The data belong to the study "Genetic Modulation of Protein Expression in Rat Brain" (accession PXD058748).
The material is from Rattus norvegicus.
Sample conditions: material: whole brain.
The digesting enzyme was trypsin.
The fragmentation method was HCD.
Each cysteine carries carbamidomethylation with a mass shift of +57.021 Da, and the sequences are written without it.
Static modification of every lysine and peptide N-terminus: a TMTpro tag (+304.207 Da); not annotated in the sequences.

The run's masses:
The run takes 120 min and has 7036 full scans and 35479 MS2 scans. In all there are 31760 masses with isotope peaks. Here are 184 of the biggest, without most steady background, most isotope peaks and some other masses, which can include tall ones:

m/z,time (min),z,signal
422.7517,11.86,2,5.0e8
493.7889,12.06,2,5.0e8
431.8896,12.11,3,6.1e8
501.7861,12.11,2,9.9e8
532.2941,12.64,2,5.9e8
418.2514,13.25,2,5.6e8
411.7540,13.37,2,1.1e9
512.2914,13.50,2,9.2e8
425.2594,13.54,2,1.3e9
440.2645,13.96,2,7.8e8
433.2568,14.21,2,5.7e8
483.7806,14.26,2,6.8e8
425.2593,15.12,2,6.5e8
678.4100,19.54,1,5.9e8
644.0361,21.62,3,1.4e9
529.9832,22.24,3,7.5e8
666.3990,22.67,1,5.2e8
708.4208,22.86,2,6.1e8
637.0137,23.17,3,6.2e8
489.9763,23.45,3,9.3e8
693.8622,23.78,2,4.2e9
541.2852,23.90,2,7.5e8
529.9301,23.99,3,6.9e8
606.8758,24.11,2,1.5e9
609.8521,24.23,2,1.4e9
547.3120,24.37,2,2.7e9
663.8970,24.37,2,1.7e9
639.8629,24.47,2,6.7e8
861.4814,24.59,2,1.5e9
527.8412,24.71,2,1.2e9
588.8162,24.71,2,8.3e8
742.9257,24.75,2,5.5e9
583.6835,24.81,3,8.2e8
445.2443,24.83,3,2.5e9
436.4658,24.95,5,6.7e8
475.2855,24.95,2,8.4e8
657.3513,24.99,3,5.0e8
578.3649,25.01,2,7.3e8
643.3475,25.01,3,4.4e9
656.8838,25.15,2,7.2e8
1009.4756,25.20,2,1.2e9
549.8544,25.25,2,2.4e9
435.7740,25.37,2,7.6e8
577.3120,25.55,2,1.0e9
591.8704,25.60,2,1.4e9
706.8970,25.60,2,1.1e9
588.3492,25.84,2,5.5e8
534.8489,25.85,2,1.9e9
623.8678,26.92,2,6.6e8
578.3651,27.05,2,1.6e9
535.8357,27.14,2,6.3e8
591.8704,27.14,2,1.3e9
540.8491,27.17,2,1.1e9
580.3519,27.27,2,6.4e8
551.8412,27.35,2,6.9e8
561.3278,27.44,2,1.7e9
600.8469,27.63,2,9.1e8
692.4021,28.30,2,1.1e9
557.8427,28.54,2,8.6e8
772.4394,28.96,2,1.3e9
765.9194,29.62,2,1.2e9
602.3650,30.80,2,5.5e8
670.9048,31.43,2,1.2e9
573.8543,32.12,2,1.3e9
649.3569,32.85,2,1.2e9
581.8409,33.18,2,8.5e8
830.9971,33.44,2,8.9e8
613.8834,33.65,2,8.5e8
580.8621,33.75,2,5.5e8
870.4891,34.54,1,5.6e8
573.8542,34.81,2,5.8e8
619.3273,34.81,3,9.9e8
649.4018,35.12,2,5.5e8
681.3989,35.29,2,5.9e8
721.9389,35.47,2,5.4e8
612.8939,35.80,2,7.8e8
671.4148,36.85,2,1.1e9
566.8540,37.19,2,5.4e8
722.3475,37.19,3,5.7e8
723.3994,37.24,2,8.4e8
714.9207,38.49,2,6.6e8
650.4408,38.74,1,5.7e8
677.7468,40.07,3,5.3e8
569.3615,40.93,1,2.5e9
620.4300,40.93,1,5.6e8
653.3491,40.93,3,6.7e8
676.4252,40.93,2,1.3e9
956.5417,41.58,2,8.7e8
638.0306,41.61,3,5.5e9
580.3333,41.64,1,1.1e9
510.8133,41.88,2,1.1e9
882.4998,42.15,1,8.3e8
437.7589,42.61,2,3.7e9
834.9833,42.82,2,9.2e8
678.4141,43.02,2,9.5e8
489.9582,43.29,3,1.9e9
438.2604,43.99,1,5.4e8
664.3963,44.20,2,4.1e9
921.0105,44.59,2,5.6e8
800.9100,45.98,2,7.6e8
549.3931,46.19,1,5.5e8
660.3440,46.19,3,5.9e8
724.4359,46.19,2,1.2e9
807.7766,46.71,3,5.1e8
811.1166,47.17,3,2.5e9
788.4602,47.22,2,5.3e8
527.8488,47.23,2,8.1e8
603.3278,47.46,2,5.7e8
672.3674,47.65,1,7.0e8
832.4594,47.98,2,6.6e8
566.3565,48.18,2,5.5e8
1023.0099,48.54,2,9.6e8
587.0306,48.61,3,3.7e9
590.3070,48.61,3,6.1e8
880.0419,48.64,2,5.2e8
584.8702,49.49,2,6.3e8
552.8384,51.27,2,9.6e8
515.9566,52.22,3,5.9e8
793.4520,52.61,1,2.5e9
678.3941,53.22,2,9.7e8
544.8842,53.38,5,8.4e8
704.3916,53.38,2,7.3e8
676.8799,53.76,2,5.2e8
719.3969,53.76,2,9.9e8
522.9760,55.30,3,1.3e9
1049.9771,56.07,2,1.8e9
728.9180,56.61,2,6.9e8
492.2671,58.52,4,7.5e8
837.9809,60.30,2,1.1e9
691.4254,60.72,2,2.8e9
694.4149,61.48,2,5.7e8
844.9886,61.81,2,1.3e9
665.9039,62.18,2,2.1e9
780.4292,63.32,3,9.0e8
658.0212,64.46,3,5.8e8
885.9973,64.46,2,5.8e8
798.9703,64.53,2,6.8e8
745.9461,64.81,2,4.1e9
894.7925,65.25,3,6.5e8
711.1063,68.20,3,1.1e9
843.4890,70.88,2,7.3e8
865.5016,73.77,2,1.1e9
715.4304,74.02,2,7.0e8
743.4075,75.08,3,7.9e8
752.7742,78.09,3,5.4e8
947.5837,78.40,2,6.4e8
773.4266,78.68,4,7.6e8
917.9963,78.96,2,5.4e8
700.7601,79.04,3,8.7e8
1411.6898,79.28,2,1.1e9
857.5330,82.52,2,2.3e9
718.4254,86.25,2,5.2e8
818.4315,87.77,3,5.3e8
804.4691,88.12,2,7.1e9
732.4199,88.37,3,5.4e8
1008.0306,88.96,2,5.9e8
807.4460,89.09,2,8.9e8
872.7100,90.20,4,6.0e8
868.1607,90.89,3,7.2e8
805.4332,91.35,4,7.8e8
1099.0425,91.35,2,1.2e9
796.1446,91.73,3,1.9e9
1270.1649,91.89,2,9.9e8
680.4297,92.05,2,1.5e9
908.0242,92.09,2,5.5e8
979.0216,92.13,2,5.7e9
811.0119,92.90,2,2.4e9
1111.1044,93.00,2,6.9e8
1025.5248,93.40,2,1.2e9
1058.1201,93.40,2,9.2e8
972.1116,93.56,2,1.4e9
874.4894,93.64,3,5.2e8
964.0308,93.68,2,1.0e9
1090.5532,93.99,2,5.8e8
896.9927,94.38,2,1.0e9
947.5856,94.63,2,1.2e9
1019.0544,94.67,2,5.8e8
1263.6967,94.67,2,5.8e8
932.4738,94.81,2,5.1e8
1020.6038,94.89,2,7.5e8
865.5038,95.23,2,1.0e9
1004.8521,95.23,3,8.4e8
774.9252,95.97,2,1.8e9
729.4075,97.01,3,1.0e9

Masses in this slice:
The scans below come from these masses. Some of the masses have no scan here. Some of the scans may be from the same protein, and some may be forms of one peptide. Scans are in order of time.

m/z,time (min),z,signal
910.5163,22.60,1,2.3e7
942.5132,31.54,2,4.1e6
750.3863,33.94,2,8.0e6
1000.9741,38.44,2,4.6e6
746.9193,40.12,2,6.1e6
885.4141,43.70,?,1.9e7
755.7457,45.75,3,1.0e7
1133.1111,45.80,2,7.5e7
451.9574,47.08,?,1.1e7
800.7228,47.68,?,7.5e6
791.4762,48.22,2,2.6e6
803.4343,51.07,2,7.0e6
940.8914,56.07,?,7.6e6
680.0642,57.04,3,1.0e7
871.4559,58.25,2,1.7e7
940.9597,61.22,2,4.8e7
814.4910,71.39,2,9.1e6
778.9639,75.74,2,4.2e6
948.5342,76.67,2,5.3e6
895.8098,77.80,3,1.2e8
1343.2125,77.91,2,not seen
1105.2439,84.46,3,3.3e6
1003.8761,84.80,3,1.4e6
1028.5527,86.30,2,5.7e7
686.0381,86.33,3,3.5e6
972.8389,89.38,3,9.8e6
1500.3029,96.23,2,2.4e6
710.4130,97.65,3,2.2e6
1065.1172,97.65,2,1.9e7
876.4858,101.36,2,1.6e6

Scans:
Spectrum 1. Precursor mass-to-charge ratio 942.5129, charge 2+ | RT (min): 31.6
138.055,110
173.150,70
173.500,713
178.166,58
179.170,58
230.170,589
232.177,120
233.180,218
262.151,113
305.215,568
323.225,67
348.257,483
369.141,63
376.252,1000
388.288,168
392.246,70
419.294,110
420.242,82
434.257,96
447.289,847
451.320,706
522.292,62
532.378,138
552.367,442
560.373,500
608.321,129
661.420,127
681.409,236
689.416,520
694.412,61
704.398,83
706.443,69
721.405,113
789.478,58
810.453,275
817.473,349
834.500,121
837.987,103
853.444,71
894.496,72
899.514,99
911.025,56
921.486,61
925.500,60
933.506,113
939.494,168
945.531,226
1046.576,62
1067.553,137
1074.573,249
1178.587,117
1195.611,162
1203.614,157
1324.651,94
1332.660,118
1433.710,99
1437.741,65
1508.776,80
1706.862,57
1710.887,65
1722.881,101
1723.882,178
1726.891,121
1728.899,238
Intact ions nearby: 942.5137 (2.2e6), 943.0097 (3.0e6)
Ion assignments: 451.320 -> y1, 552.367 -> y2, 681.409 -> y3, 810.453 -> y4, 939.494 -> y5, 1067.553 -> y6, 1195.611 -> y7, 1324.651 -> y8, 1437.741 -> y9, 1508.776 -> y10, 376.252 -> b1, 447.289 -> b2, 560.373 -> b3, 689.416 -> b4, 817.473 -> b5, 945.531 -> b6, 1074.573 -> b7, 1203.614 -> b8, 1332.660 -> b9, 1433.710 -> b10, 921.486 -> y5-H2O, 1178.587 -> y7-NH3, 348.257 -> a1, 419.294 -> a2, 532.378 -> a3, 661.420 -> a4, 789.478 -> a5, 1046.576 -> a7, 933.506 -> precursor-H2O++, 305.215 -> tag ion
Ranking: {"AALEQQEEETK": "99%"}

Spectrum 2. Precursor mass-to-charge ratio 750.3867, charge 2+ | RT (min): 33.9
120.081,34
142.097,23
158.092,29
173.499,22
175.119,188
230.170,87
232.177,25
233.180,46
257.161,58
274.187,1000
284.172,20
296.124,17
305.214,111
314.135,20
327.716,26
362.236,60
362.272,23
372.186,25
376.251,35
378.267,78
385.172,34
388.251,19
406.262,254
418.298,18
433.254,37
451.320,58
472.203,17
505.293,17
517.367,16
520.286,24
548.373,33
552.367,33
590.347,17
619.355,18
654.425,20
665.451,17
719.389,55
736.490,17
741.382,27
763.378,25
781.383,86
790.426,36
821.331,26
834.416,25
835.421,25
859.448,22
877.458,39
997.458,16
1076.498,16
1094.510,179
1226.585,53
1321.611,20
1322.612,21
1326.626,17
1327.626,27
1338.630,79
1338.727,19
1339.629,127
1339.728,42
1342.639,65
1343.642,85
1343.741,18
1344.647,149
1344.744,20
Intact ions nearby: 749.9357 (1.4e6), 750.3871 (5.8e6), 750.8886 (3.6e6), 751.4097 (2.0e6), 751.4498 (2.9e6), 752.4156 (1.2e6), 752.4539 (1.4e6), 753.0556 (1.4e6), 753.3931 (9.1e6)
Ion assignments: 175.119 -> y1, 274.187 -> y2, 781.383 -> y7, 997.458 -> y9, 1094.510 -> y10, 406.262 -> b1, 590.347 -> b3, 719.389 -> b4, 790.426 -> b5, 877.458 -> b6, 1226.585 -> b9, 158.092 -> y1-NH3, 257.161 -> y2-NH3, 372.186 -> y3-NH3, 763.378 -> y7-H2O, 1076.498 -> y10-H2O, 859.448 -> b6-H2O, 378.267 -> a1, 741.382 -> precursor-H2O++, 296.124 -> PSE-H2O internal, 314.135 -> PSE internal, 385.172 -> PSEA internal, 472.203 -> PSEAS internal, 120.081 -> F immonium, 305.214 -> tag ion
Ranking: {"TPSEASFSDVR": "99%"}

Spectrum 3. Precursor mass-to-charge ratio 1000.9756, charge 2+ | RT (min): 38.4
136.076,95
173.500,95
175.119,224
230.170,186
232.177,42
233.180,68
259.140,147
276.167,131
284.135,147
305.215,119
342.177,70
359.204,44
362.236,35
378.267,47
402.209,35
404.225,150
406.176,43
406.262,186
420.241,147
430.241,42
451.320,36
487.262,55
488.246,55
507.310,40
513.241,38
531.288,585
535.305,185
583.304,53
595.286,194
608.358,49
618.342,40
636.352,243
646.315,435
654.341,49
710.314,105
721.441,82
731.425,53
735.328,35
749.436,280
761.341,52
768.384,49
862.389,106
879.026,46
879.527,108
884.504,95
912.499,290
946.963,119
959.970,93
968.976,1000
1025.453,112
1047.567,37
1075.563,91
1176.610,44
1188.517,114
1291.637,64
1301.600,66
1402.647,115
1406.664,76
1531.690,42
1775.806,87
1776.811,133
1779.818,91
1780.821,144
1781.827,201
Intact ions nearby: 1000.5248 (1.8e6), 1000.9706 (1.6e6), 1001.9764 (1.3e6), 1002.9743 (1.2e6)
Ion assignments: 175.119 -> y1, 276.167 -> y2, 595.286 -> y5, 710.314 -> y6, 406.262 -> b1, 535.305 -> b2, 636.352 -> b3, 749.436 -> b4, 912.499 -> b5, 1075.563 -> b6, 1176.610 -> b7, 1291.637 -> b8, 1406.664 -> b9, 259.140 -> y2-NH3, 359.204 -> y3-CH4SO, 406.176 -> y3-NH3, 430.241 -> y4-CH4SO, 531.288 -> y5-CH4SO, 646.315 -> y6-CH4SO, 761.341 -> y7-CH4SO, 862.389 -> y8-CH4SO, 1025.453 -> y9-CH4SO, 1188.517 -> y10-CH4SO, 1301.600 -> y11-CH4SO, 1402.647 -> y12-CH4SO, 1531.690 -> y13-CH4SO, 618.342 -> b3-H2O, 731.425 -> b4-H2O, 378.267 -> a1, 507.310 -> a2, 608.358 -> a3, 721.441 -> a4, 884.504 -> a5, 1047.567 -> a6, 968.976 -> precursor-CH4SO++, 136.076 -> Y immonium, 305.215 -> tag ion
Ranking: {"TETLYYTDDTAM[Oxidation]TR": "99%"}

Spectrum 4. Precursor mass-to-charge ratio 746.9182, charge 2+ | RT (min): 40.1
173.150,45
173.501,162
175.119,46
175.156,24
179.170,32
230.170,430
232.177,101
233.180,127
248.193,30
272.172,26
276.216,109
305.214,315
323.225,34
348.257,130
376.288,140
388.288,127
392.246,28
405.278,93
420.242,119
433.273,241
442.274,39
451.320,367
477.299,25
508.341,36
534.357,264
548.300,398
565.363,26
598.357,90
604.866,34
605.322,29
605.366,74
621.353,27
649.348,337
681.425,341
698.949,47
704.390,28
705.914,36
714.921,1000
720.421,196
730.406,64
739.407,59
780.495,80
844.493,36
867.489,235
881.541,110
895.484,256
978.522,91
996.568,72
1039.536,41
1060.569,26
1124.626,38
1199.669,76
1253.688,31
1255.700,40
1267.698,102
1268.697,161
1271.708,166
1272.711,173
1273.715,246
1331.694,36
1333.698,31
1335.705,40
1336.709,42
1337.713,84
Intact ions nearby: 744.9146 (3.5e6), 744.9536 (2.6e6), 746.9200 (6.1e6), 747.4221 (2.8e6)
Ion assignments: 451.320 -> y1, 598.357 -> y2, 844.493 -> y4, 1060.569 -> y6, 433.273 -> b1, 548.300 -> b2, 649.348 -> b3, 895.484 -> b5, 534.357 -> y2-CH4SO, 681.425 -> y3-CH4SO, 780.495 -> y4-CH4SO, 881.541 -> y5-CH4SO, 996.568 -> y6-CH4SO, 730.406 -> b4-H2O, 978.522 -> b6-CH4SO, 405.278 -> a1, 621.353 -> a3, 867.489 -> a5, 714.921 -> precursor-CH4SO++, 305.214 -> tag ion
Ranking: {"QDTVFM[Oxidation]K": "98%"}

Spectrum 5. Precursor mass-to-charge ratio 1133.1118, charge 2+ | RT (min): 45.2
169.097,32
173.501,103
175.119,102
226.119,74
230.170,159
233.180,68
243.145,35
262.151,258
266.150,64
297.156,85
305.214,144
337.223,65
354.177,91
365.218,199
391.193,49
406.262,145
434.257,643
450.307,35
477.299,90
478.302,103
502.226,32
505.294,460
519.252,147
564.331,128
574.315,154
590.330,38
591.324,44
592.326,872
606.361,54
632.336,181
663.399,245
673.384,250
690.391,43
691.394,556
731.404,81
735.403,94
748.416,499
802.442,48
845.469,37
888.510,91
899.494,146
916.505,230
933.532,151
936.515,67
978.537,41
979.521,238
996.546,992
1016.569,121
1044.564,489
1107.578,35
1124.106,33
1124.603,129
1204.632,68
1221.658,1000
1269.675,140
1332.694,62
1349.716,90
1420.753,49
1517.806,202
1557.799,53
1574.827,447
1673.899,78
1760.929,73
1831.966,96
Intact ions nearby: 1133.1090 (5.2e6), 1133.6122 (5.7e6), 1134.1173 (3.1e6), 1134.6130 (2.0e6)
Ion assignments: 175.119 -> y1, 262.151 -> y2, 391.193 -> y3, 519.252 -> y4, 632.336 -> y5, 731.404 -> y6, 802.442 -> y7, 899.494 -> y8, 996.546 -> y9, 1124.603 -> y10, 1221.658 -> y11, 1349.716 -> y12, 1420.753 -> y13, 1517.806 -> y14, 1574.827 -> y15, 1673.899 -> y16, 1760.929 -> y17, 1831.966 -> y18, 434.257 -> b1, 505.294 -> b2, 592.326 -> b3, 691.394 -> b4, 748.416 -> b5, 845.469 -> b6, 916.505 -> b7, 1044.564 -> b8, 1269.675 -> b10, 502.226 -> y4-NH3, 978.537 -> y9-H2O, 979.521 -> y9-NH3, 1107.578 -> y10-NH3, 1204.632 -> y11-NH3, 1332.694 -> y12-NH3, 1557.799 -> y15-NH3, 574.315 -> b3-H2O, 673.384 -> b4-H2O, 406.262 -> a1, 477.299 -> a2, 564.331 -> a3, 663.399 -> a4, 888.510 -> a7, 1016.569 -> a8, 1124.106 -> precursor-H2O++, 169.097 -> PA internal, 226.119 -> QP internal, 266.150 -> PPA internal, 297.156 -> PAQ internal, 354.177 -> QPQ internal, 365.218 -> PPAV internal, 478.302 -> PPAVI internal, 590.330 -> PQPPAV internal, 606.361 -> PPAVIQ internal, 305.214 -> tag ion
Ranking: {"EASVGPAQPQPPAVIQESR": "99%"}

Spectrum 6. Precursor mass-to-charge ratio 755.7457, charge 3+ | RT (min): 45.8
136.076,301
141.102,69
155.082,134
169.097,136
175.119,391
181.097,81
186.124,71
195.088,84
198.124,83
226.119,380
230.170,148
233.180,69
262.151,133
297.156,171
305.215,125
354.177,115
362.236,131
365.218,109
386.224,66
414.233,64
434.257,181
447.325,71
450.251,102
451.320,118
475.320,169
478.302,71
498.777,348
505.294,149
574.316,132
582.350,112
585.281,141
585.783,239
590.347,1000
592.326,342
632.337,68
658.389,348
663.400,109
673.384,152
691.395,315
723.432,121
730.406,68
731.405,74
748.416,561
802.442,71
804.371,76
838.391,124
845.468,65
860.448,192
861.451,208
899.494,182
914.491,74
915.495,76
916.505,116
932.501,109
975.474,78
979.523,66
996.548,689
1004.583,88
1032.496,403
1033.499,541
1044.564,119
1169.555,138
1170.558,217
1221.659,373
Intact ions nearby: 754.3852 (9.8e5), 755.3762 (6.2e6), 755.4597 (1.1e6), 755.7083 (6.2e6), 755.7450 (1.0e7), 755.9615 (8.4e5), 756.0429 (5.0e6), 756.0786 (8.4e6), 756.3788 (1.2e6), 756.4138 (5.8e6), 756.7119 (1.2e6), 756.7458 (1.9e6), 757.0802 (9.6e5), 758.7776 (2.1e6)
Same neutral mass as scan 5, in a different charge state. The peaks in common include that scan's y1, y2, y5, y6, y7, y8, y9 and y11.
Ion assignments: 175.119 -> y1, 262.151 -> y2, 632.337 -> y5, 731.405 -> y6, 802.442 -> y7, 899.494 -> y8, 450.251 -> y8++, 996.548 -> y9, 498.777 -> y9++, 1221.659 -> y11, 434.257 -> b1, 505.294 -> b2, 592.326 -> b3, 691.395 -> b4, 748.416 -> b5, 845.468 -> b6, 916.505 -> b7, 1044.564 -> b8, 979.523 -> y9-NH3, 574.316 -> b3-H2O, 673.384 -> b4-H2O, 730.406 -> b5-H2O, 663.400 -> a4, 226.119 -> GPA internal, 297.156 -> PAQ internal, 354.177 -> QPQ internal, 365.218 -> PPAV internal, 478.302 -> PPAVI internal, 305.215 -> tag ion
Ranking: {"EASVGPAQPQPPAVIQESR": "99%"}

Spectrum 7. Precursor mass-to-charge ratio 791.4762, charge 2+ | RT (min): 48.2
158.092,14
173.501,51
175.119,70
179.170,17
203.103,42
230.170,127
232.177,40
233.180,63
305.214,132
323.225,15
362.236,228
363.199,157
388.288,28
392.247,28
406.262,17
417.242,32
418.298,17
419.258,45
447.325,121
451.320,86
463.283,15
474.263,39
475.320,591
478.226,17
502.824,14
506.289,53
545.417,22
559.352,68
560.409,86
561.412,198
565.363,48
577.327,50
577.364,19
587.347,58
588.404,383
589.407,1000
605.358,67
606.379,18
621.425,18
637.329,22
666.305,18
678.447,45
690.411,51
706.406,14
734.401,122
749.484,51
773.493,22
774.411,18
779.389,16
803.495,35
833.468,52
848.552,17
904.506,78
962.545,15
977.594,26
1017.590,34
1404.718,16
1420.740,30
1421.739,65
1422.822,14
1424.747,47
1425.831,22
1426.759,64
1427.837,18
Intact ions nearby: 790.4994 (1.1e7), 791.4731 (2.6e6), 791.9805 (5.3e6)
Ion assignments: 451.320 -> y1, 565.363 -> y2, 678.447 -> y3, 749.484 -> y4, 848.552 -> y5, 977.594 -> y6, 419.258 -> b1, 506.289 -> b2, 605.358 -> b3, 734.401 -> b4, 833.468 -> b5, 904.506 -> b6, 1017.590 -> b7, 587.347 -> b3-H2O, 577.364 -> a3, 706.406 -> a4, 305.214 -> tag ion
Ranking: {"NSVEVALNK": "99%"}

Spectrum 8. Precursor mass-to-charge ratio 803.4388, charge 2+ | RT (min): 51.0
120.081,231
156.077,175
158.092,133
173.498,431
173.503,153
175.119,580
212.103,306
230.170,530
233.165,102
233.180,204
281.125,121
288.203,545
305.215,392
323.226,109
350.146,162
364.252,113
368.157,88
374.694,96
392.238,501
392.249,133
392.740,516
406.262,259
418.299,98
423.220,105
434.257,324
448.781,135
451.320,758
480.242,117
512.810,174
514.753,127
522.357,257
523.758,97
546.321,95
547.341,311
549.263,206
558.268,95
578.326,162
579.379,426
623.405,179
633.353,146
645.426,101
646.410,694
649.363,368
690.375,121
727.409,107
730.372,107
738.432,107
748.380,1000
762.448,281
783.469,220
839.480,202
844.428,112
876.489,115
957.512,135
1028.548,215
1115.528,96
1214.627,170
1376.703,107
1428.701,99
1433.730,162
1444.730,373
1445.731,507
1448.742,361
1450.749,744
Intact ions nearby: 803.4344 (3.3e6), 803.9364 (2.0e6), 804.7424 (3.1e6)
Ion assignments: 175.119 -> y1, 288.203 -> y2, 844.428 -> y7, 957.512 -> y8, 1028.548 -> y9, 1214.627 -> y10, 392.249 -> b1, 578.326 -> b2, 649.363 -> b3, 762.448 -> b4, 876.489 -> b5, 158.092 -> y1-NH3, 364.252 -> a1, 305.215 -> tag ion
Ranking: {"SWALNQNAELR": "99%"}

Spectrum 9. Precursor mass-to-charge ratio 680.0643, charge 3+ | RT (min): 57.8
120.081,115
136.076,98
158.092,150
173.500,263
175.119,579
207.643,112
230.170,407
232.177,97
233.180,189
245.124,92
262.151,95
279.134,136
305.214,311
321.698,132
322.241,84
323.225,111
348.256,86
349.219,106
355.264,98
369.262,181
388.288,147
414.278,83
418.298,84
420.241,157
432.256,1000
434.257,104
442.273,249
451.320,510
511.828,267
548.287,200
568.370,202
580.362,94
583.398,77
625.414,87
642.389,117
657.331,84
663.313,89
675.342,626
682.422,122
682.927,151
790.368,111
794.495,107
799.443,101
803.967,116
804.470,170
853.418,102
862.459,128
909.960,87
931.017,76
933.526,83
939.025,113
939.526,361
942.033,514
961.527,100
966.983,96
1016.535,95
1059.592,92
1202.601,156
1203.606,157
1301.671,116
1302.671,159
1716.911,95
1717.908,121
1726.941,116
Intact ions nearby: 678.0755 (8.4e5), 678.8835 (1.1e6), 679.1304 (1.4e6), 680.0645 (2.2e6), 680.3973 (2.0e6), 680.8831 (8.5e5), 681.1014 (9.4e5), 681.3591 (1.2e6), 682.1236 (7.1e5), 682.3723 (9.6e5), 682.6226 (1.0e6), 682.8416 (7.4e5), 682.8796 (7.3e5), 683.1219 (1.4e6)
Ion assignments: 175.119 -> y1, 262.151 -> y2, 432.256 -> y4, 675.342 -> y6, 790.368 -> y7, 1016.535 -> y9, 1202.601 -> y11, 1301.671 -> y12, 369.262 -> b1++, 511.828 -> b4++, 568.370 -> b5++, 682.422 -> b7++, 803.967 -> b9++, 158.092 -> y1-NH3, 245.124 -> y2-NH3, 657.331 -> y6-H2O, 305.214 -> tag ion, 682.927 -> b7++ 13C, 804.470 -> b9++ 13C, 1203.606 -> y11 13C, 1302.671 -> y12 13C
Ranking: {"KVGELLDQDAVSR": "99%"}

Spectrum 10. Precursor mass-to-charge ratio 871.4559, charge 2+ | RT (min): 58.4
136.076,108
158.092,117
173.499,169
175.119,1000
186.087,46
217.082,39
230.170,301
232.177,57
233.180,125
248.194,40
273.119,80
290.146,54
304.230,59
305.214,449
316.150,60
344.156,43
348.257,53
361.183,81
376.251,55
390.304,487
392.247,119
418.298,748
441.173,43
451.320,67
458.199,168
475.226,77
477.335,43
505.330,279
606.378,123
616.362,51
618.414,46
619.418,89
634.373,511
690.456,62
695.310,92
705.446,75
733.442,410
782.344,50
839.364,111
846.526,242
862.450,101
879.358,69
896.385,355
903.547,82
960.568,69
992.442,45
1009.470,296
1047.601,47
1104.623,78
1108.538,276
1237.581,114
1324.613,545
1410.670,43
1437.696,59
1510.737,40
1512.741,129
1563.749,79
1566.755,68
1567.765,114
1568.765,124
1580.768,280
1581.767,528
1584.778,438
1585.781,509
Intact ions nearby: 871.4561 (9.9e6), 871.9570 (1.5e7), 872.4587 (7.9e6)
Ion assignments: 175.119 -> y1, 290.146 -> y2, 361.183 -> y3, 475.226 -> y4, 695.310 -> y6, 782.344 -> y7, 839.364 -> y8, 896.385 -> y9, 1009.470 -> y10, 1108.538 -> y11, 1237.581 -> y12, 1324.613 -> y13, 418.298 -> b1, 505.330 -> b2, 634.373 -> b3, 733.442 -> b4, 846.526 -> b5, 903.547 -> b6, 960.568 -> b7, 1047.601 -> b8, 1104.623 -> b9, 158.092 -> y1-NH3, 273.119 -> y2-NH3, 344.156 -> y3-NH3, 458.199 -> y4-NH3, 879.358 -> y9-NH3, 992.442 -> y10-NH3, 616.362 -> b3-H2O, 390.304 -> a1, 477.335 -> a2, 606.378 -> a3, 705.446 -> a4, 862.450 -> precursor-H2O++, 186.087 -> NA internal, 217.082 -> SE internal, 316.150 -> SEV internal, 136.076 -> Y immonium, 305.214 -> tag ion
Ranking: {"ISEVLGGSGYNADR": "99%"}

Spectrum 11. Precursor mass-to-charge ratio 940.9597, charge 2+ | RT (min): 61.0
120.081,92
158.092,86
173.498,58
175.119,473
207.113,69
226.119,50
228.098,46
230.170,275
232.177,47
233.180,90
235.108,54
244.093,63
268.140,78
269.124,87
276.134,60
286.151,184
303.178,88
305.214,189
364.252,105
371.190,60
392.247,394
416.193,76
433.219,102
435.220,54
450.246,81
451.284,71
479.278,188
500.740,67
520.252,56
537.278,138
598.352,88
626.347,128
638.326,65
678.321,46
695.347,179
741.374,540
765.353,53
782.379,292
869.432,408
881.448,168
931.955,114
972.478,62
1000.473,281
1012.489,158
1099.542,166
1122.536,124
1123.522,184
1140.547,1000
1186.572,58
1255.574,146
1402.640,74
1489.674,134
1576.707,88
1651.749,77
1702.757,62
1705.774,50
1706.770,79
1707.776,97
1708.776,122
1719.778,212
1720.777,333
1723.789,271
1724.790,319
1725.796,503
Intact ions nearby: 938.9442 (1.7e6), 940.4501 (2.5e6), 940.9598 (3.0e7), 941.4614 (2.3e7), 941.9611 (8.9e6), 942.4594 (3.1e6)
Ion assignments: 175.119 -> y1, 303.178 -> y2, 450.246 -> y3, 537.278 -> y4, 638.326 -> y5, 695.347 -> y6, 782.379 -> y7, 881.448 -> y8, 1012.489 -> y9, 1140.547 -> y10, 1255.574 -> y11, 1402.640 -> y12, 1489.674 -> y13, 392.247 -> b1, 479.278 -> b2, 626.347 -> b3, 741.374 -> b4, 869.432 -> b5, 1000.473 -> b6, 1099.542 -> b7, 1186.572 -> b8, 158.092 -> y1-NH3, 286.151 -> y2-NH3, 433.219 -> y3-NH3, 520.252 -> y4-NH3, 678.321 -> y6-NH3, 765.353 -> y7-NH3, 1122.536 -> y10-H2O, 1123.522 -> y10-NH3, 364.252 -> a1, 451.284 -> a2, 598.352 -> a3, 972.478 -> a6, 931.955 -> precursor-H2O++, 207.113 -> SF-CO internal, 235.108 -> SF internal, 244.093 -> DQ internal, 276.134 -> FQ internal, 120.081 -> F immonium, 305.214 -> tag ion
Ranking: {"SSFDQMVSGTSFQR": "99%"}

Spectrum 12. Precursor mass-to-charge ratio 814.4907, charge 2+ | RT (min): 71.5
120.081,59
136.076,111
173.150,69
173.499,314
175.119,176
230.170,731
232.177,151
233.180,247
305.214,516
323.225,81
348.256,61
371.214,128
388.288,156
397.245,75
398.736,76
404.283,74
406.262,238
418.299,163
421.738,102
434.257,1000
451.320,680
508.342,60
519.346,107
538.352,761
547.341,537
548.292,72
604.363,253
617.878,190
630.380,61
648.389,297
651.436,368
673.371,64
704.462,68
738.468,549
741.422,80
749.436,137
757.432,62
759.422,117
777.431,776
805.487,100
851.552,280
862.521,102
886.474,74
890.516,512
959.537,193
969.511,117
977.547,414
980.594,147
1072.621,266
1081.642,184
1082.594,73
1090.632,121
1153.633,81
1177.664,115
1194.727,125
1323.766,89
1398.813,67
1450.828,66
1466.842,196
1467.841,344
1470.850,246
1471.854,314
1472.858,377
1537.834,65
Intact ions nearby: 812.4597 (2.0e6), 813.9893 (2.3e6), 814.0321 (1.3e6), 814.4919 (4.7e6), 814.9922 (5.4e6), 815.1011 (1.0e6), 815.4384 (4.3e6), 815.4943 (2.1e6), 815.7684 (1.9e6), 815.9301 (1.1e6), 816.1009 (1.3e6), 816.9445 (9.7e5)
Ion assignments: 451.320 -> y1, 538.352 -> y2, 651.436 -> y3, 738.468 -> y4, 851.552 -> y5, 980.594 -> y6, 1081.642 -> y7, 1194.727 -> y8, 434.257 -> b1, 547.341 -> b2, 648.389 -> b3, 777.431 -> b4, 890.516 -> b5, 977.547 -> b6, 1090.632 -> b7, 1177.664 -> b8, 630.380 -> b3-H2O, 759.422 -> b4-H2O, 959.537 -> b6-H2O, 1072.621 -> b7-H2O, 406.262 -> a1, 519.346 -> a2, 749.436 -> a4, 862.521 -> a5, 805.487 -> precursor-H2O++, 305.214 -> tag ion
Ranking: {"ELTELSLSK": "99%"}

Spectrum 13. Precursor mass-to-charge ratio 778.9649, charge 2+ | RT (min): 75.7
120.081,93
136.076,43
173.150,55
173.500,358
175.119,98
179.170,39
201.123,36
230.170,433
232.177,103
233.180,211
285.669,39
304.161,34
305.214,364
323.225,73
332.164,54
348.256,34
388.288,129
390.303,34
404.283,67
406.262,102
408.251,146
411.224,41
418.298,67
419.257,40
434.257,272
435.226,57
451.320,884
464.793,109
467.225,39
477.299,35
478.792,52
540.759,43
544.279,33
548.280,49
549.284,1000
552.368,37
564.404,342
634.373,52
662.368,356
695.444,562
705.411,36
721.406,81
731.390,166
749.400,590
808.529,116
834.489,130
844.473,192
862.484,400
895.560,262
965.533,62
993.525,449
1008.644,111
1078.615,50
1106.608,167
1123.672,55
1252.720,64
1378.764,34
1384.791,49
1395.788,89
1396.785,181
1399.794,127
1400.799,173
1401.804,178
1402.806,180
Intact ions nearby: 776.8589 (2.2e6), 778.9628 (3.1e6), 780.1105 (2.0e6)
Ion assignments: 451.320 -> y1, 564.404 -> y2, 695.444 -> y3, 808.529 -> y4, 895.560 -> y5, 1008.644 -> y6, 1123.672 -> y7, 434.257 -> b1, 549.284 -> b2, 662.368 -> b3, 749.400 -> b4, 862.484 -> b5, 993.525 -> b6, 1106.608 -> b7, 731.390 -> b4-H2O, 844.473 -> b5-H2O, 406.262 -> a1, 634.373 -> a3, 721.406 -> a4, 834.489 -> a5, 965.533 -> a6, 1078.615 -> a7, 201.123 -> IS internal, 332.164 -> SIM internal, 305.214 -> tag ion
Ranking: {"EDISIMIK": "99%"}

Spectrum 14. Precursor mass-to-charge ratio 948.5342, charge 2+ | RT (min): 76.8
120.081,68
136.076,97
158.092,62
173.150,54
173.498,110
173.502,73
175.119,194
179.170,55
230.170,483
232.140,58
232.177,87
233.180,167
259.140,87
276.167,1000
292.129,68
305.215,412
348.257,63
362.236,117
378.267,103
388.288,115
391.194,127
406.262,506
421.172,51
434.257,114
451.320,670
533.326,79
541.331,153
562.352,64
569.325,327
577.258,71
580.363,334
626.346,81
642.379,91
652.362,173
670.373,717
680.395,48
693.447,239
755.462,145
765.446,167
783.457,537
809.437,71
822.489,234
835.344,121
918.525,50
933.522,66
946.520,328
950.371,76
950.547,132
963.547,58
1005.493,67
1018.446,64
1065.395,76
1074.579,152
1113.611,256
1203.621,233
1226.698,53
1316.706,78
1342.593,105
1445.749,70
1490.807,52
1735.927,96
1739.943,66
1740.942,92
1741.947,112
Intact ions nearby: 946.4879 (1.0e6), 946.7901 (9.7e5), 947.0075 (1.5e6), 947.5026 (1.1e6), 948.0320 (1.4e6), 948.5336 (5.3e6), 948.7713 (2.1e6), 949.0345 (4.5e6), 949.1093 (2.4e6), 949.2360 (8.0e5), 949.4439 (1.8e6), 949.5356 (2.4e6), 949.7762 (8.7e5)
Ion assignments: 451.320 -> y1, 580.363 -> y2, 693.447 -> y3, 822.489 -> y4, 950.547 -> y5, 1113.611 -> y6, 1226.698 -> y7, 1490.807 -> y9, 406.262 -> b1, 569.325 -> b2, 670.373 -> b3, 783.457 -> b4, 946.520 -> b5, 1074.579 -> b6, 1203.621 -> b7, 1316.706 -> b8, 1445.749 -> b9, 562.352 -> y2-H2O, 933.522 -> y5-NH3, 652.362 -> b3-H2O, 765.446 -> b4-H2O, 378.267 -> a1, 541.331 -> a2, 642.379 -> a3, 755.462 -> a4, 918.525 -> a5, 292.129 -> YQ internal, 421.172 -> YQE internal, 136.076 -> Y immonium, 305.215 -> tag ion
Ranking: {"TYTIYQELEK": "99%"}
Probable co-eluting peptide: EVFEFRPELVNDDDEEADDTR, 3+, precursor 948.77. Ions: 175.119 -> y1, 276.167 -> y2, 391.194 -> y3, 533.326 -> b2, 577.258 -> y5, 680.395 -> b3, 809.437 -> b4, 835.344 -> y7, 950.371 -> y8, 1065.395 -> y9

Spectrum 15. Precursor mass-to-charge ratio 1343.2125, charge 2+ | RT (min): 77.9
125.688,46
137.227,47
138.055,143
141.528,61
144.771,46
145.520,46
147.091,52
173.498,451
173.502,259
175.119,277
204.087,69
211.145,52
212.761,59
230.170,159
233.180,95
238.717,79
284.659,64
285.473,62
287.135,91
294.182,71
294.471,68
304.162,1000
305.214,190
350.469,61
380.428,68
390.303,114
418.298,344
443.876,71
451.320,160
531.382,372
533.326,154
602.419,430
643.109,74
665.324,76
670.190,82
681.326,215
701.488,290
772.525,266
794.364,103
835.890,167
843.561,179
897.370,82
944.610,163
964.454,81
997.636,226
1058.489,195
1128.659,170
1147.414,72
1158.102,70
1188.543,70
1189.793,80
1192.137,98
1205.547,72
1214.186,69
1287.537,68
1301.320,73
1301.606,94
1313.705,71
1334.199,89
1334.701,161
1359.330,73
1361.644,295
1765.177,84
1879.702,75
Ion assignments: 175.119 -> y1, 304.162 -> y2, 665.324 -> y5, 794.364 -> y6, 1361.644 -> y11, 681.326 -> y11++, 835.890 -> y14++, 418.298 -> b1, 531.382 -> b2, 602.419 -> b3, 701.488 -> b4, 772.525 -> b5, 843.561 -> b6, 944.610 -> b7, 287.135 -> y2-NH3, 997.636 -> b8-H2O, 390.303 -> a1, 1334.199 -> precursor-H2O++, 1334.701 -> precursor-NH3++, 305.214 -> tag ion
Ranking: {"LLAVAATAPPDAPNREEVFDER": "99%"}

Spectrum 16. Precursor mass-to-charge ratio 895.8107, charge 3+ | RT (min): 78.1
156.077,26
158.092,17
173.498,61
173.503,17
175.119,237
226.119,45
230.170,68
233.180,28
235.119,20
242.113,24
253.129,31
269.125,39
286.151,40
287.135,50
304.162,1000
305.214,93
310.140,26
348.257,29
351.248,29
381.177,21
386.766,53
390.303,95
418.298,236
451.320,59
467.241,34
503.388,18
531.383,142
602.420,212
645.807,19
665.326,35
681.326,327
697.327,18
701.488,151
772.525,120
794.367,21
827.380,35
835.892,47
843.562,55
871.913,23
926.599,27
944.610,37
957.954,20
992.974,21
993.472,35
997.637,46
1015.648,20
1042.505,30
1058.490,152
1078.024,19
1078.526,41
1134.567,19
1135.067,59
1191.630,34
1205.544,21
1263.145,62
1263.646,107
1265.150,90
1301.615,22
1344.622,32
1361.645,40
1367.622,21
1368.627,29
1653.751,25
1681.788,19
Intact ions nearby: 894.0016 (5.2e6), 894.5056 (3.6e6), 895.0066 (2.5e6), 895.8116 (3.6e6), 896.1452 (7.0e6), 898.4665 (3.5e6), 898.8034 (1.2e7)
Same neutral mass as scan 15, at another charge and at about the same time. Shared peaks include scan 15's b7, y1, y2, y5, y6, y11, y11++ and y14++.
Ion assignments: 175.119 -> y1, 304.162 -> y2, 665.326 -> y5, 794.367 -> y6, 645.807 -> y10++, 1361.645 -> y11, 681.326 -> y11++, 835.892 -> y14++, 992.974 -> y18++, 1042.505 -> y19++, 1078.024 -> y20++, 1134.567 -> y21++, 418.298 -> b1, 531.383 -> b2, 602.420 -> b3, 701.488 -> b4, 772.525 -> b5, 843.562 -> b6, 944.610 -> b7, 1015.648 -> b8, 1191.630 -> b20++, 158.092 -> y1-NH3, 286.151 -> y2-H2O, 287.135 -> y2-NH3, 1344.622 -> y11-NH3, 1653.751 -> y14-NH3, 827.380 -> y14-NH3++, 926.599 -> b7-H2O, 997.637 -> b8-H2O, 390.303 -> a1, 503.388 -> a2, 310.140 -> PPD internal, 381.177 -> APPD internal, 305.214 -> tag ion, 993.472 -> y18++ 13C, 1078.526 -> y20++ 13C
Ranking: {"LLAVAATAPPDAPNREEVFDER": "99%"}

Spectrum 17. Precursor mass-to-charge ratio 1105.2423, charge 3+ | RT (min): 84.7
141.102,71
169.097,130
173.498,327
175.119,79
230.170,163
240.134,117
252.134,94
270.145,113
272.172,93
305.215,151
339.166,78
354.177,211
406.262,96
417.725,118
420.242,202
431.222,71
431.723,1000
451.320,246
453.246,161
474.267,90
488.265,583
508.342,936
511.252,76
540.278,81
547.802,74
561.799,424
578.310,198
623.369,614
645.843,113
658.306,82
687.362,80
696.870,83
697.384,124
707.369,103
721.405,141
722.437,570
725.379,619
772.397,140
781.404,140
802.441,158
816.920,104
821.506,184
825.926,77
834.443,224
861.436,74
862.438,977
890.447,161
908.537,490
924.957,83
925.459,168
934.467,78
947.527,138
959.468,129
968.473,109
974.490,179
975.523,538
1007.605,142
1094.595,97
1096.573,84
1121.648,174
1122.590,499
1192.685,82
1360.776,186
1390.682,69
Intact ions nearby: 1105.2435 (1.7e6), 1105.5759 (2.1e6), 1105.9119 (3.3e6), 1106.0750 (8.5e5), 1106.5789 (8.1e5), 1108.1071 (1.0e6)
Ion assignments: 451.320 -> y1, 508.342 -> y2, 623.369 -> y3, 722.437 -> y4, 821.506 -> y5, 908.537 -> y6, 1007.605 -> y7, 1121.648 -> y8, 1192.685 -> y9, 1360.776 -> y11, 1096.573 -> y20++, 420.242 -> b1, 578.310 -> b3, 725.379 -> b4, 862.438 -> b5, 431.723 -> b5++, 975.523 -> b6, 488.265 -> b6++, 1122.590 -> b7, 561.799 -> b7++, 645.843 -> b9++, 825.926 -> b13++, 890.447 -> b14++, 707.369 -> b4-H2O, 687.362 -> b10-H2O++, 781.404 -> b12-H2O++, 816.920 -> b13-H2O++, 924.957 -> b15-H2O++, 968.473 -> b16-H2O++, 697.384 -> a4, 834.443 -> a5, 947.527 -> a6, 1094.595 -> a7, 141.102 -> PA-CO internal, 169.097 -> PA internal, 240.134 -> PAA internal, 252.134 -> PAT-H2O internal, 270.145 -> PAT internal, 354.177 -> PAAN internal, 453.246 -> PAANV internal, 540.278 -> PAANVS internal, 305.215 -> tag ion, 925.459 -> b15-H2O++ 13C
Ranking: {"DASFHIFPATSTAESSPAANVSVVDGK": "99%"}

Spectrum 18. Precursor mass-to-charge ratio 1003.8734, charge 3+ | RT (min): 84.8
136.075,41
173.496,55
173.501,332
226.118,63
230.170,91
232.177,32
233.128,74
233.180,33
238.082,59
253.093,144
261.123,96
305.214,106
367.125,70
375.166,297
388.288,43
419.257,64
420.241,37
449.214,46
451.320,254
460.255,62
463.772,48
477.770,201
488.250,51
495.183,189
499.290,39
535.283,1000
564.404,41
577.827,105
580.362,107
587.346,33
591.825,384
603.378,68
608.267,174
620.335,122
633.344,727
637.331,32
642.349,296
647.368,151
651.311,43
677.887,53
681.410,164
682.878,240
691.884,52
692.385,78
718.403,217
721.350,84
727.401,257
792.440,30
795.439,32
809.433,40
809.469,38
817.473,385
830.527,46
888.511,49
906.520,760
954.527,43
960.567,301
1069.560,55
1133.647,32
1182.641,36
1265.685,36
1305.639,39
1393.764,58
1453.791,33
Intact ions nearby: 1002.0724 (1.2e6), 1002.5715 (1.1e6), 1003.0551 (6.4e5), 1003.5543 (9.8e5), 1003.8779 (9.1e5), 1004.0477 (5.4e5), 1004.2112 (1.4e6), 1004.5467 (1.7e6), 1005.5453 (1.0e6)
Ion assignments: 451.320 -> y1, 580.362 -> y2, 681.410 -> y3, 809.469 -> y4, 906.520 -> y5, 1133.647 -> y7, 1393.764 -> y9, 419.257 -> b1, 647.368 -> b3, 718.403 -> b4, 817.473 -> b5, 954.527 -> b6, 477.770 -> b6++, 1069.560 -> b7, 535.283 -> b7++, 1182.641 -> b8, 591.825 -> b8++, 642.349 -> b9++, 691.884 -> b10++, 1453.791 -> b11, 727.401 -> b11++, 792.440 -> y4-NH3, 888.511 -> y5-H2O, 1265.685 -> b9-H2O, 633.344 -> b9-H2O++, 682.878 -> b10-H2O++, 226.118 -> PQ internal, 233.128 -> YP-CO internal, 253.093 -> HD internal, 261.123 -> YP internal, 375.166 -> PYN internal, 488.250 -> PYNI internal, 136.075 -> Y immonium, 305.214 -> tag ion, 692.385 -> b10++ 13C
Ranking: {"NLDAVHDITVAYPYNIPQTEK": "99%"}

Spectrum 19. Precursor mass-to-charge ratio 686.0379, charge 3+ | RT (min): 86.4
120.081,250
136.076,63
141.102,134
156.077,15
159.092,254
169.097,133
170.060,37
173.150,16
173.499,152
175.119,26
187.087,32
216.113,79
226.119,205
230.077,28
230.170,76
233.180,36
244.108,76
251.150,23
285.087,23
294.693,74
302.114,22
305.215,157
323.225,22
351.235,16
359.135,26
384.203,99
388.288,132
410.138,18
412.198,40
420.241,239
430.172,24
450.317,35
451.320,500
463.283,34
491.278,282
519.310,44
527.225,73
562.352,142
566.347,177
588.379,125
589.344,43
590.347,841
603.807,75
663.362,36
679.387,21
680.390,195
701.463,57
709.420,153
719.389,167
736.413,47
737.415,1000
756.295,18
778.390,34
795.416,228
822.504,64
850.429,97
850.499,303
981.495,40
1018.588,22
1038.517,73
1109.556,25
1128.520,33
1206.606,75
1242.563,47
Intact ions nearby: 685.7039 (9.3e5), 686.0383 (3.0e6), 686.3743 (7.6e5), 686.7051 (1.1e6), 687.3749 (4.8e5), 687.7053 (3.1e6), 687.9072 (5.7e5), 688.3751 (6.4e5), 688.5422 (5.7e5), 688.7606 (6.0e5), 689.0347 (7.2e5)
Ion assignments: 451.320 -> y1, 566.347 -> y2, 680.390 -> y3, 795.416 -> y4, 981.495 -> y5, 1038.517 -> y6, 1109.556 -> y7, 1206.606 -> y8, 603.807 -> y8++, 420.241 -> b1, 491.278 -> b2, 590.347 -> b3, 737.415 -> b4, 850.499 -> b5, 1018.588 -> b7, 663.362 -> y3-NH3, 778.390 -> y4-NH3, 463.283 -> a2, 562.352 -> a3, 709.420 -> a4, 822.504 -> a5, 141.102 -> PA-CO internal, 169.097 -> PA internal, 216.113 -> GW-CO internal, 226.119 -> PAG internal, 230.077 -> DN internal, 244.108 -> GW internal, 302.114 -> WD internal, 359.135 -> GWD internal, 412.198 -> PAGW internal, 430.172 -> AGWD internal, 527.225 -> PAGWD internal, 120.081 -> F immonium, 159.092 -> W immonium, 305.215 -> tag ion
Ranking: {"DAVFIPAGWDNDK": "99%"}

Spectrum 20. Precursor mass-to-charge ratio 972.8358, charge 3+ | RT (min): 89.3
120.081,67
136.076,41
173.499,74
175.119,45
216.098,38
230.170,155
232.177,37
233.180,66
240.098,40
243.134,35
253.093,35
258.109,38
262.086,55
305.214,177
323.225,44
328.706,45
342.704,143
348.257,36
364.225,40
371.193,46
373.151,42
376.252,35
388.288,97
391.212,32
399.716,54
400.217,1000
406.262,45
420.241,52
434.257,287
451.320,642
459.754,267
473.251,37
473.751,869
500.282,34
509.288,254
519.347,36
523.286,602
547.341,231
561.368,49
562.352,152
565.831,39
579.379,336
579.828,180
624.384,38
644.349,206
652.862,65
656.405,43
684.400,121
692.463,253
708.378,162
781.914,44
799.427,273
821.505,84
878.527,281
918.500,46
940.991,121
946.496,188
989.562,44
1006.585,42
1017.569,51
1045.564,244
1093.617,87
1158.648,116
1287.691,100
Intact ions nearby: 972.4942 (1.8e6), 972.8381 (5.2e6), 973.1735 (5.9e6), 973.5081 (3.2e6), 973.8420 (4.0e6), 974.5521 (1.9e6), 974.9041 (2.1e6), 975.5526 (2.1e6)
Ion assignments: 451.320 -> y1, 579.379 -> y2, 692.463 -> y3, 821.505 -> y4, 878.527 -> y5, 1006.585 -> y6, 1093.617 -> y7, 434.257 -> b1, 547.341 -> b2, 684.400 -> b3, 342.704 -> b3++, 799.427 -> b4, 400.217 -> b4++, 946.496 -> b5, 473.751 -> b5++, 1045.564 -> b6, 523.286 -> b6++, 1158.648 -> b7, 579.828 -> b7++, 1287.691 -> b8, 644.349 -> b8++, 708.378 -> b9++, 781.914 -> b10++, 561.368 -> y2-H2O, 562.352 -> y2-NH3, 989.562 -> y6-NH3, 391.212 -> b4-H2O++, 406.262 -> a1, 519.347 -> a2, 656.405 -> a3, 918.500 -> a5, 1017.569 -> a6, 216.098 -> SQ internal, 240.098 -> EQ-H2O internal, 243.134 -> LE internal, 253.093 -> HD internal, 258.109 -> EQ internal, 262.086 -> NM[Oxidation] internal, 371.193 -> LEQ internal, 120.081 -> F immonium, 305.214 -> tag ion
Ranking: {"EIHDFVLEQFNM[Oxidation]SQGELQK": "99%"}

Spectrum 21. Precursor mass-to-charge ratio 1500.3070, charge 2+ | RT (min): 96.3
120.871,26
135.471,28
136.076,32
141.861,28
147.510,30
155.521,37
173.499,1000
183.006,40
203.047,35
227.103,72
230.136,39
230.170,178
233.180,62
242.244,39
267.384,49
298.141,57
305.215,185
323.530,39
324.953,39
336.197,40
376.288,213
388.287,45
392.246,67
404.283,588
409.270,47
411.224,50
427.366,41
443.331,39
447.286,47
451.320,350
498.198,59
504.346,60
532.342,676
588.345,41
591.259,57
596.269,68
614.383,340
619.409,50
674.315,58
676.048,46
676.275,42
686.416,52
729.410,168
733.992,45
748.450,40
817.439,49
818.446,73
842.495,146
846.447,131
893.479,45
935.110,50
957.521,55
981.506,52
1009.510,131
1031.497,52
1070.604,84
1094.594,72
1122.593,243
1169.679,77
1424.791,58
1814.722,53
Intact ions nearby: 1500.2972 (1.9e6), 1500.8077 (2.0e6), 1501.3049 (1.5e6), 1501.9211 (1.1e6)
Ion assignments: 451.320 -> y1, 614.383 -> y2, 729.410 -> y3, 842.495 -> y4, 957.521 -> y5, 1070.604 -> y6, 1169.679 -> y7, 404.283 -> b1, 532.342 -> b2, 686.416 -> b4, 846.447 -> b5, 1009.510 -> b6, 1122.593 -> b7, 376.288 -> a1, 504.346 -> a2, 818.446 -> a5, 1094.594 -> a7, 227.103 -> PE internal, 298.141 -> PEA internal, 411.224 -> PEAI internal, 591.259 -> PGCYL internal, 596.269 -> PSNPEA internal, 136.076 -> Y immonium, 305.215 -> tag ion
Ranking: {"VQPGCYLPSNPEAIVLDIDYK": "99%"}

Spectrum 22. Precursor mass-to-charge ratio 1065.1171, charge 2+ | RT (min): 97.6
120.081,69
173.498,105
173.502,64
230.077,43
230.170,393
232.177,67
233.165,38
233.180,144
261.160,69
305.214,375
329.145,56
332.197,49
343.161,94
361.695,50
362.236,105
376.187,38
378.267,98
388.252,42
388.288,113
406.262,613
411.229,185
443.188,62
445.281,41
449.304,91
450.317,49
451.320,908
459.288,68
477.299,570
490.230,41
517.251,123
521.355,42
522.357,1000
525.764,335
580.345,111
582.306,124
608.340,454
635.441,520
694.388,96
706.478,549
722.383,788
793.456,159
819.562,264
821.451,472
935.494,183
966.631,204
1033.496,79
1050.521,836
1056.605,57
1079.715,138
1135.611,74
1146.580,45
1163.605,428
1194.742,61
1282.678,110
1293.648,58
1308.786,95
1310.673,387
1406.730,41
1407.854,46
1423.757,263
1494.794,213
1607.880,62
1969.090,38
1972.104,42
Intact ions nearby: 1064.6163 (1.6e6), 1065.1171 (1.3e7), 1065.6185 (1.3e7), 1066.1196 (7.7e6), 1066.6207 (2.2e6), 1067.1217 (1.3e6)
Ion assignments: 451.320 -> y1, 522.357 -> y2, 635.441 -> y3, 706.478 -> y4, 819.562 -> y5, 966.631 -> y6, 1079.715 -> y7, 1194.742 -> y8, 1308.786 -> y9, 1407.854 -> y10, 406.262 -> b1, 477.299 -> b2, 608.340 -> b3, 722.383 -> b4, 821.451 -> b5, 935.494 -> b6, 1050.521 -> b7, 1163.605 -> b8, 1310.673 -> b9, 1423.757 -> b10, 1494.794 -> b11, 1607.880 -> b12, 459.288 -> b2-H2O, 1033.496 -> b7-NH3, 1146.580 -> b8-NH3, 1293.648 -> b9-NH3, 1406.730 -> b10-NH3, 378.267 -> a1, 449.304 -> a2, 580.345 -> a3, 694.388 -> a4, 793.456 -> a5, 1135.611 -> a8, 1282.678 -> a9, 1056.605 -> precursor-NH3++, 230.077 -> ND internal, 233.165 -> LF-CO internal, 261.160 -> LF internal, 329.145 -> VND internal, 332.197 -> FLA internal, 343.161 -> NDL internal, 376.187 -> DLF internal, 443.188 -> NVND internal, 445.281 -> LFLA internal, 490.230 -> NDLF internal, 120.081 -> F immonium, 305.214 -> tag ion
Ranking: {"TAMNVNDLFLAIAK": "99%"}

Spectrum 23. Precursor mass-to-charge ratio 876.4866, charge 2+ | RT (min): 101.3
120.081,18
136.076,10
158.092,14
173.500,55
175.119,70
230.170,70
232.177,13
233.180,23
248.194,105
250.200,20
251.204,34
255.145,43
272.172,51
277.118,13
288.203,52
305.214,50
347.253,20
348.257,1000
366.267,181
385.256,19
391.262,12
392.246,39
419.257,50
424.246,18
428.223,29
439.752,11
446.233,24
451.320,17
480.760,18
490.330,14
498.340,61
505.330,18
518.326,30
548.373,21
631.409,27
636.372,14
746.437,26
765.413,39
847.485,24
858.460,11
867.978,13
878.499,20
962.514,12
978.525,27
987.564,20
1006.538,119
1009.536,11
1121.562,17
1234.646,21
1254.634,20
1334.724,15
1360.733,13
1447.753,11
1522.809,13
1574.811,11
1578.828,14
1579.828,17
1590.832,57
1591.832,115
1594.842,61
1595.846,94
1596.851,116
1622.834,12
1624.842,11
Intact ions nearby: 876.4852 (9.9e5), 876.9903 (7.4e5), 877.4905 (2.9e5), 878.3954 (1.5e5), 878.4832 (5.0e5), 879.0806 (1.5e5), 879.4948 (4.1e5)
Ion assignments: 175.119 -> y1, 272.172 -> y2, 385.256 -> y3, 498.340 -> y4, 1006.538 -> y8, 1121.562 -> y9, 1234.646 -> y10, 419.257 -> b1, 518.326 -> b2, 631.409 -> b3, 746.437 -> b4, 847.485 -> b5, 978.525 -> b6, 1254.634 -> b8, 158.092 -> y1-NH3, 255.145 -> y2-NH3, 391.262 -> a1, 490.330 -> a2, 867.978 -> precursor-NH3++, 120.081 -> F immonium, 305.214 -> tag ion
Ranking: {"NVLDTMFELLPR": "99%"}

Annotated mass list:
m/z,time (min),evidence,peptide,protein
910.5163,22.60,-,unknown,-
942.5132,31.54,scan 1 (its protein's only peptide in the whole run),AALEQQEEETK,Kank4 (rests on one peptide)
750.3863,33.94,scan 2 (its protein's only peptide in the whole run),TPSEASFSDVR,Cog3 (rests on one peptide)
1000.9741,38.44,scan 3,TETLYYTDDTAM[Oxidation]TR,Adprs
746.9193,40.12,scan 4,QDTVFM[Oxidation]K,Efr3b
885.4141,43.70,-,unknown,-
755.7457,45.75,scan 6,EASVGPAQPQPPAVIQESR,Ogdhl
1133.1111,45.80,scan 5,EASVGPAQPQPPAVIQESR,Ogdhl
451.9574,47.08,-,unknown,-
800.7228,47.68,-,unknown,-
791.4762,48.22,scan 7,NSVEVALNK,Yars1
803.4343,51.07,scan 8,SWALNQNAELR,Osbpl6
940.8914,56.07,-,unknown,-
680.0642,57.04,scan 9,KVGELLDQDAVSR,Adprs
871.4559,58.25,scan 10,ISEVLGGSGYNADR,Efr3b
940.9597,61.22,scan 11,SSFDQMVSGTSFQR,Ogdhl
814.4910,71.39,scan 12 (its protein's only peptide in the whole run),ELTELSLSK,Samd9l (rests on one peptide)
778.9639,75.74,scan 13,EDISIMIK,Pi4ka
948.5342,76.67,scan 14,TYTIYQELEK,Yars1
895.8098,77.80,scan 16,LLAVAATAPPDAPNREEVFDER,Vcl
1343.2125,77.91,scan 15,LLAVAATAPPDAPNREEVFDER,Vcl
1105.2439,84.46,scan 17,DASFHIFPATSTAESSPAANVSVVDGK,Osbpl6
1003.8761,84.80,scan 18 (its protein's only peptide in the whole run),NLDAVHDITVAYPYNIPQTEK,Lclat1 (rests on one peptide)
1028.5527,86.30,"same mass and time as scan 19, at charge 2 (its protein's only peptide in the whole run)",DAVFIPAGWDNDK,Dync1li1 (rests on one peptide)
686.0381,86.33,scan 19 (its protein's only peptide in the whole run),DAVFIPAGWDNDK,Dync1li1 (rests on one peptide)
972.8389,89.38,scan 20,EIHDFVLEQFNM[Oxidation]SQGELQK,Pi4ka
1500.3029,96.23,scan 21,VQPGCYLPSNPEAIVLDIDYK,Pi4ka
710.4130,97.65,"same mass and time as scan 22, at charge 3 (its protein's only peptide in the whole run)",TAMNVNDLFLAIAK,Rab5b (rests on one peptide)
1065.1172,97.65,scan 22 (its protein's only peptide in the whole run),TAMNVNDLFLAIAK,Rab5b (rests on one peptide)
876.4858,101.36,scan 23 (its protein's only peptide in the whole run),NVLDTMFELLPR,Tpcn1 (rests on one peptide)

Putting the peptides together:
- Scans 3 and 9: 2 peptides of ADP-ribosylhydrolase ARH3 (Adprs, F7FP45). These scans cover residues 76-89 and 254-266 of its 370 residues.
- Scans 4 and 10: 2 peptides of EFR3 homolog B (Efr3b, A0A8I5ZM57). These scans cover residues 513-519 and 660-673 of its 817 residues.
- Scans 5, 6 and 11: 2 peptides of 2-oxoglutarate dehydrogenase-like, mitochondrial (Ogdhl, D3ZQD3). These scans cover residues 80-98 and 856-869 of its 1010 residues.
- Scans 7 and 14: 2 peptides of Tyrosine--tRNA ligase, cytoplasmic (Yars1, Q4KM49). These scans cover residues 288-297 and 311-319 of its 528 residues.
- Scans 8 and 17: 2 peptides of Oxysterol-binding protein (Osbpl6, D4A0F3). These scans cover residues 193-219 and 461-471 of its 967 residues.
- Scans 13, 20 and 21: 3 peptides of Phosphatidylinositol 4-kinase alpha (Pi4ka, O08662). These scans cover residues 392-410, 1396-1403 and 1764-1784 of its 2096 residues.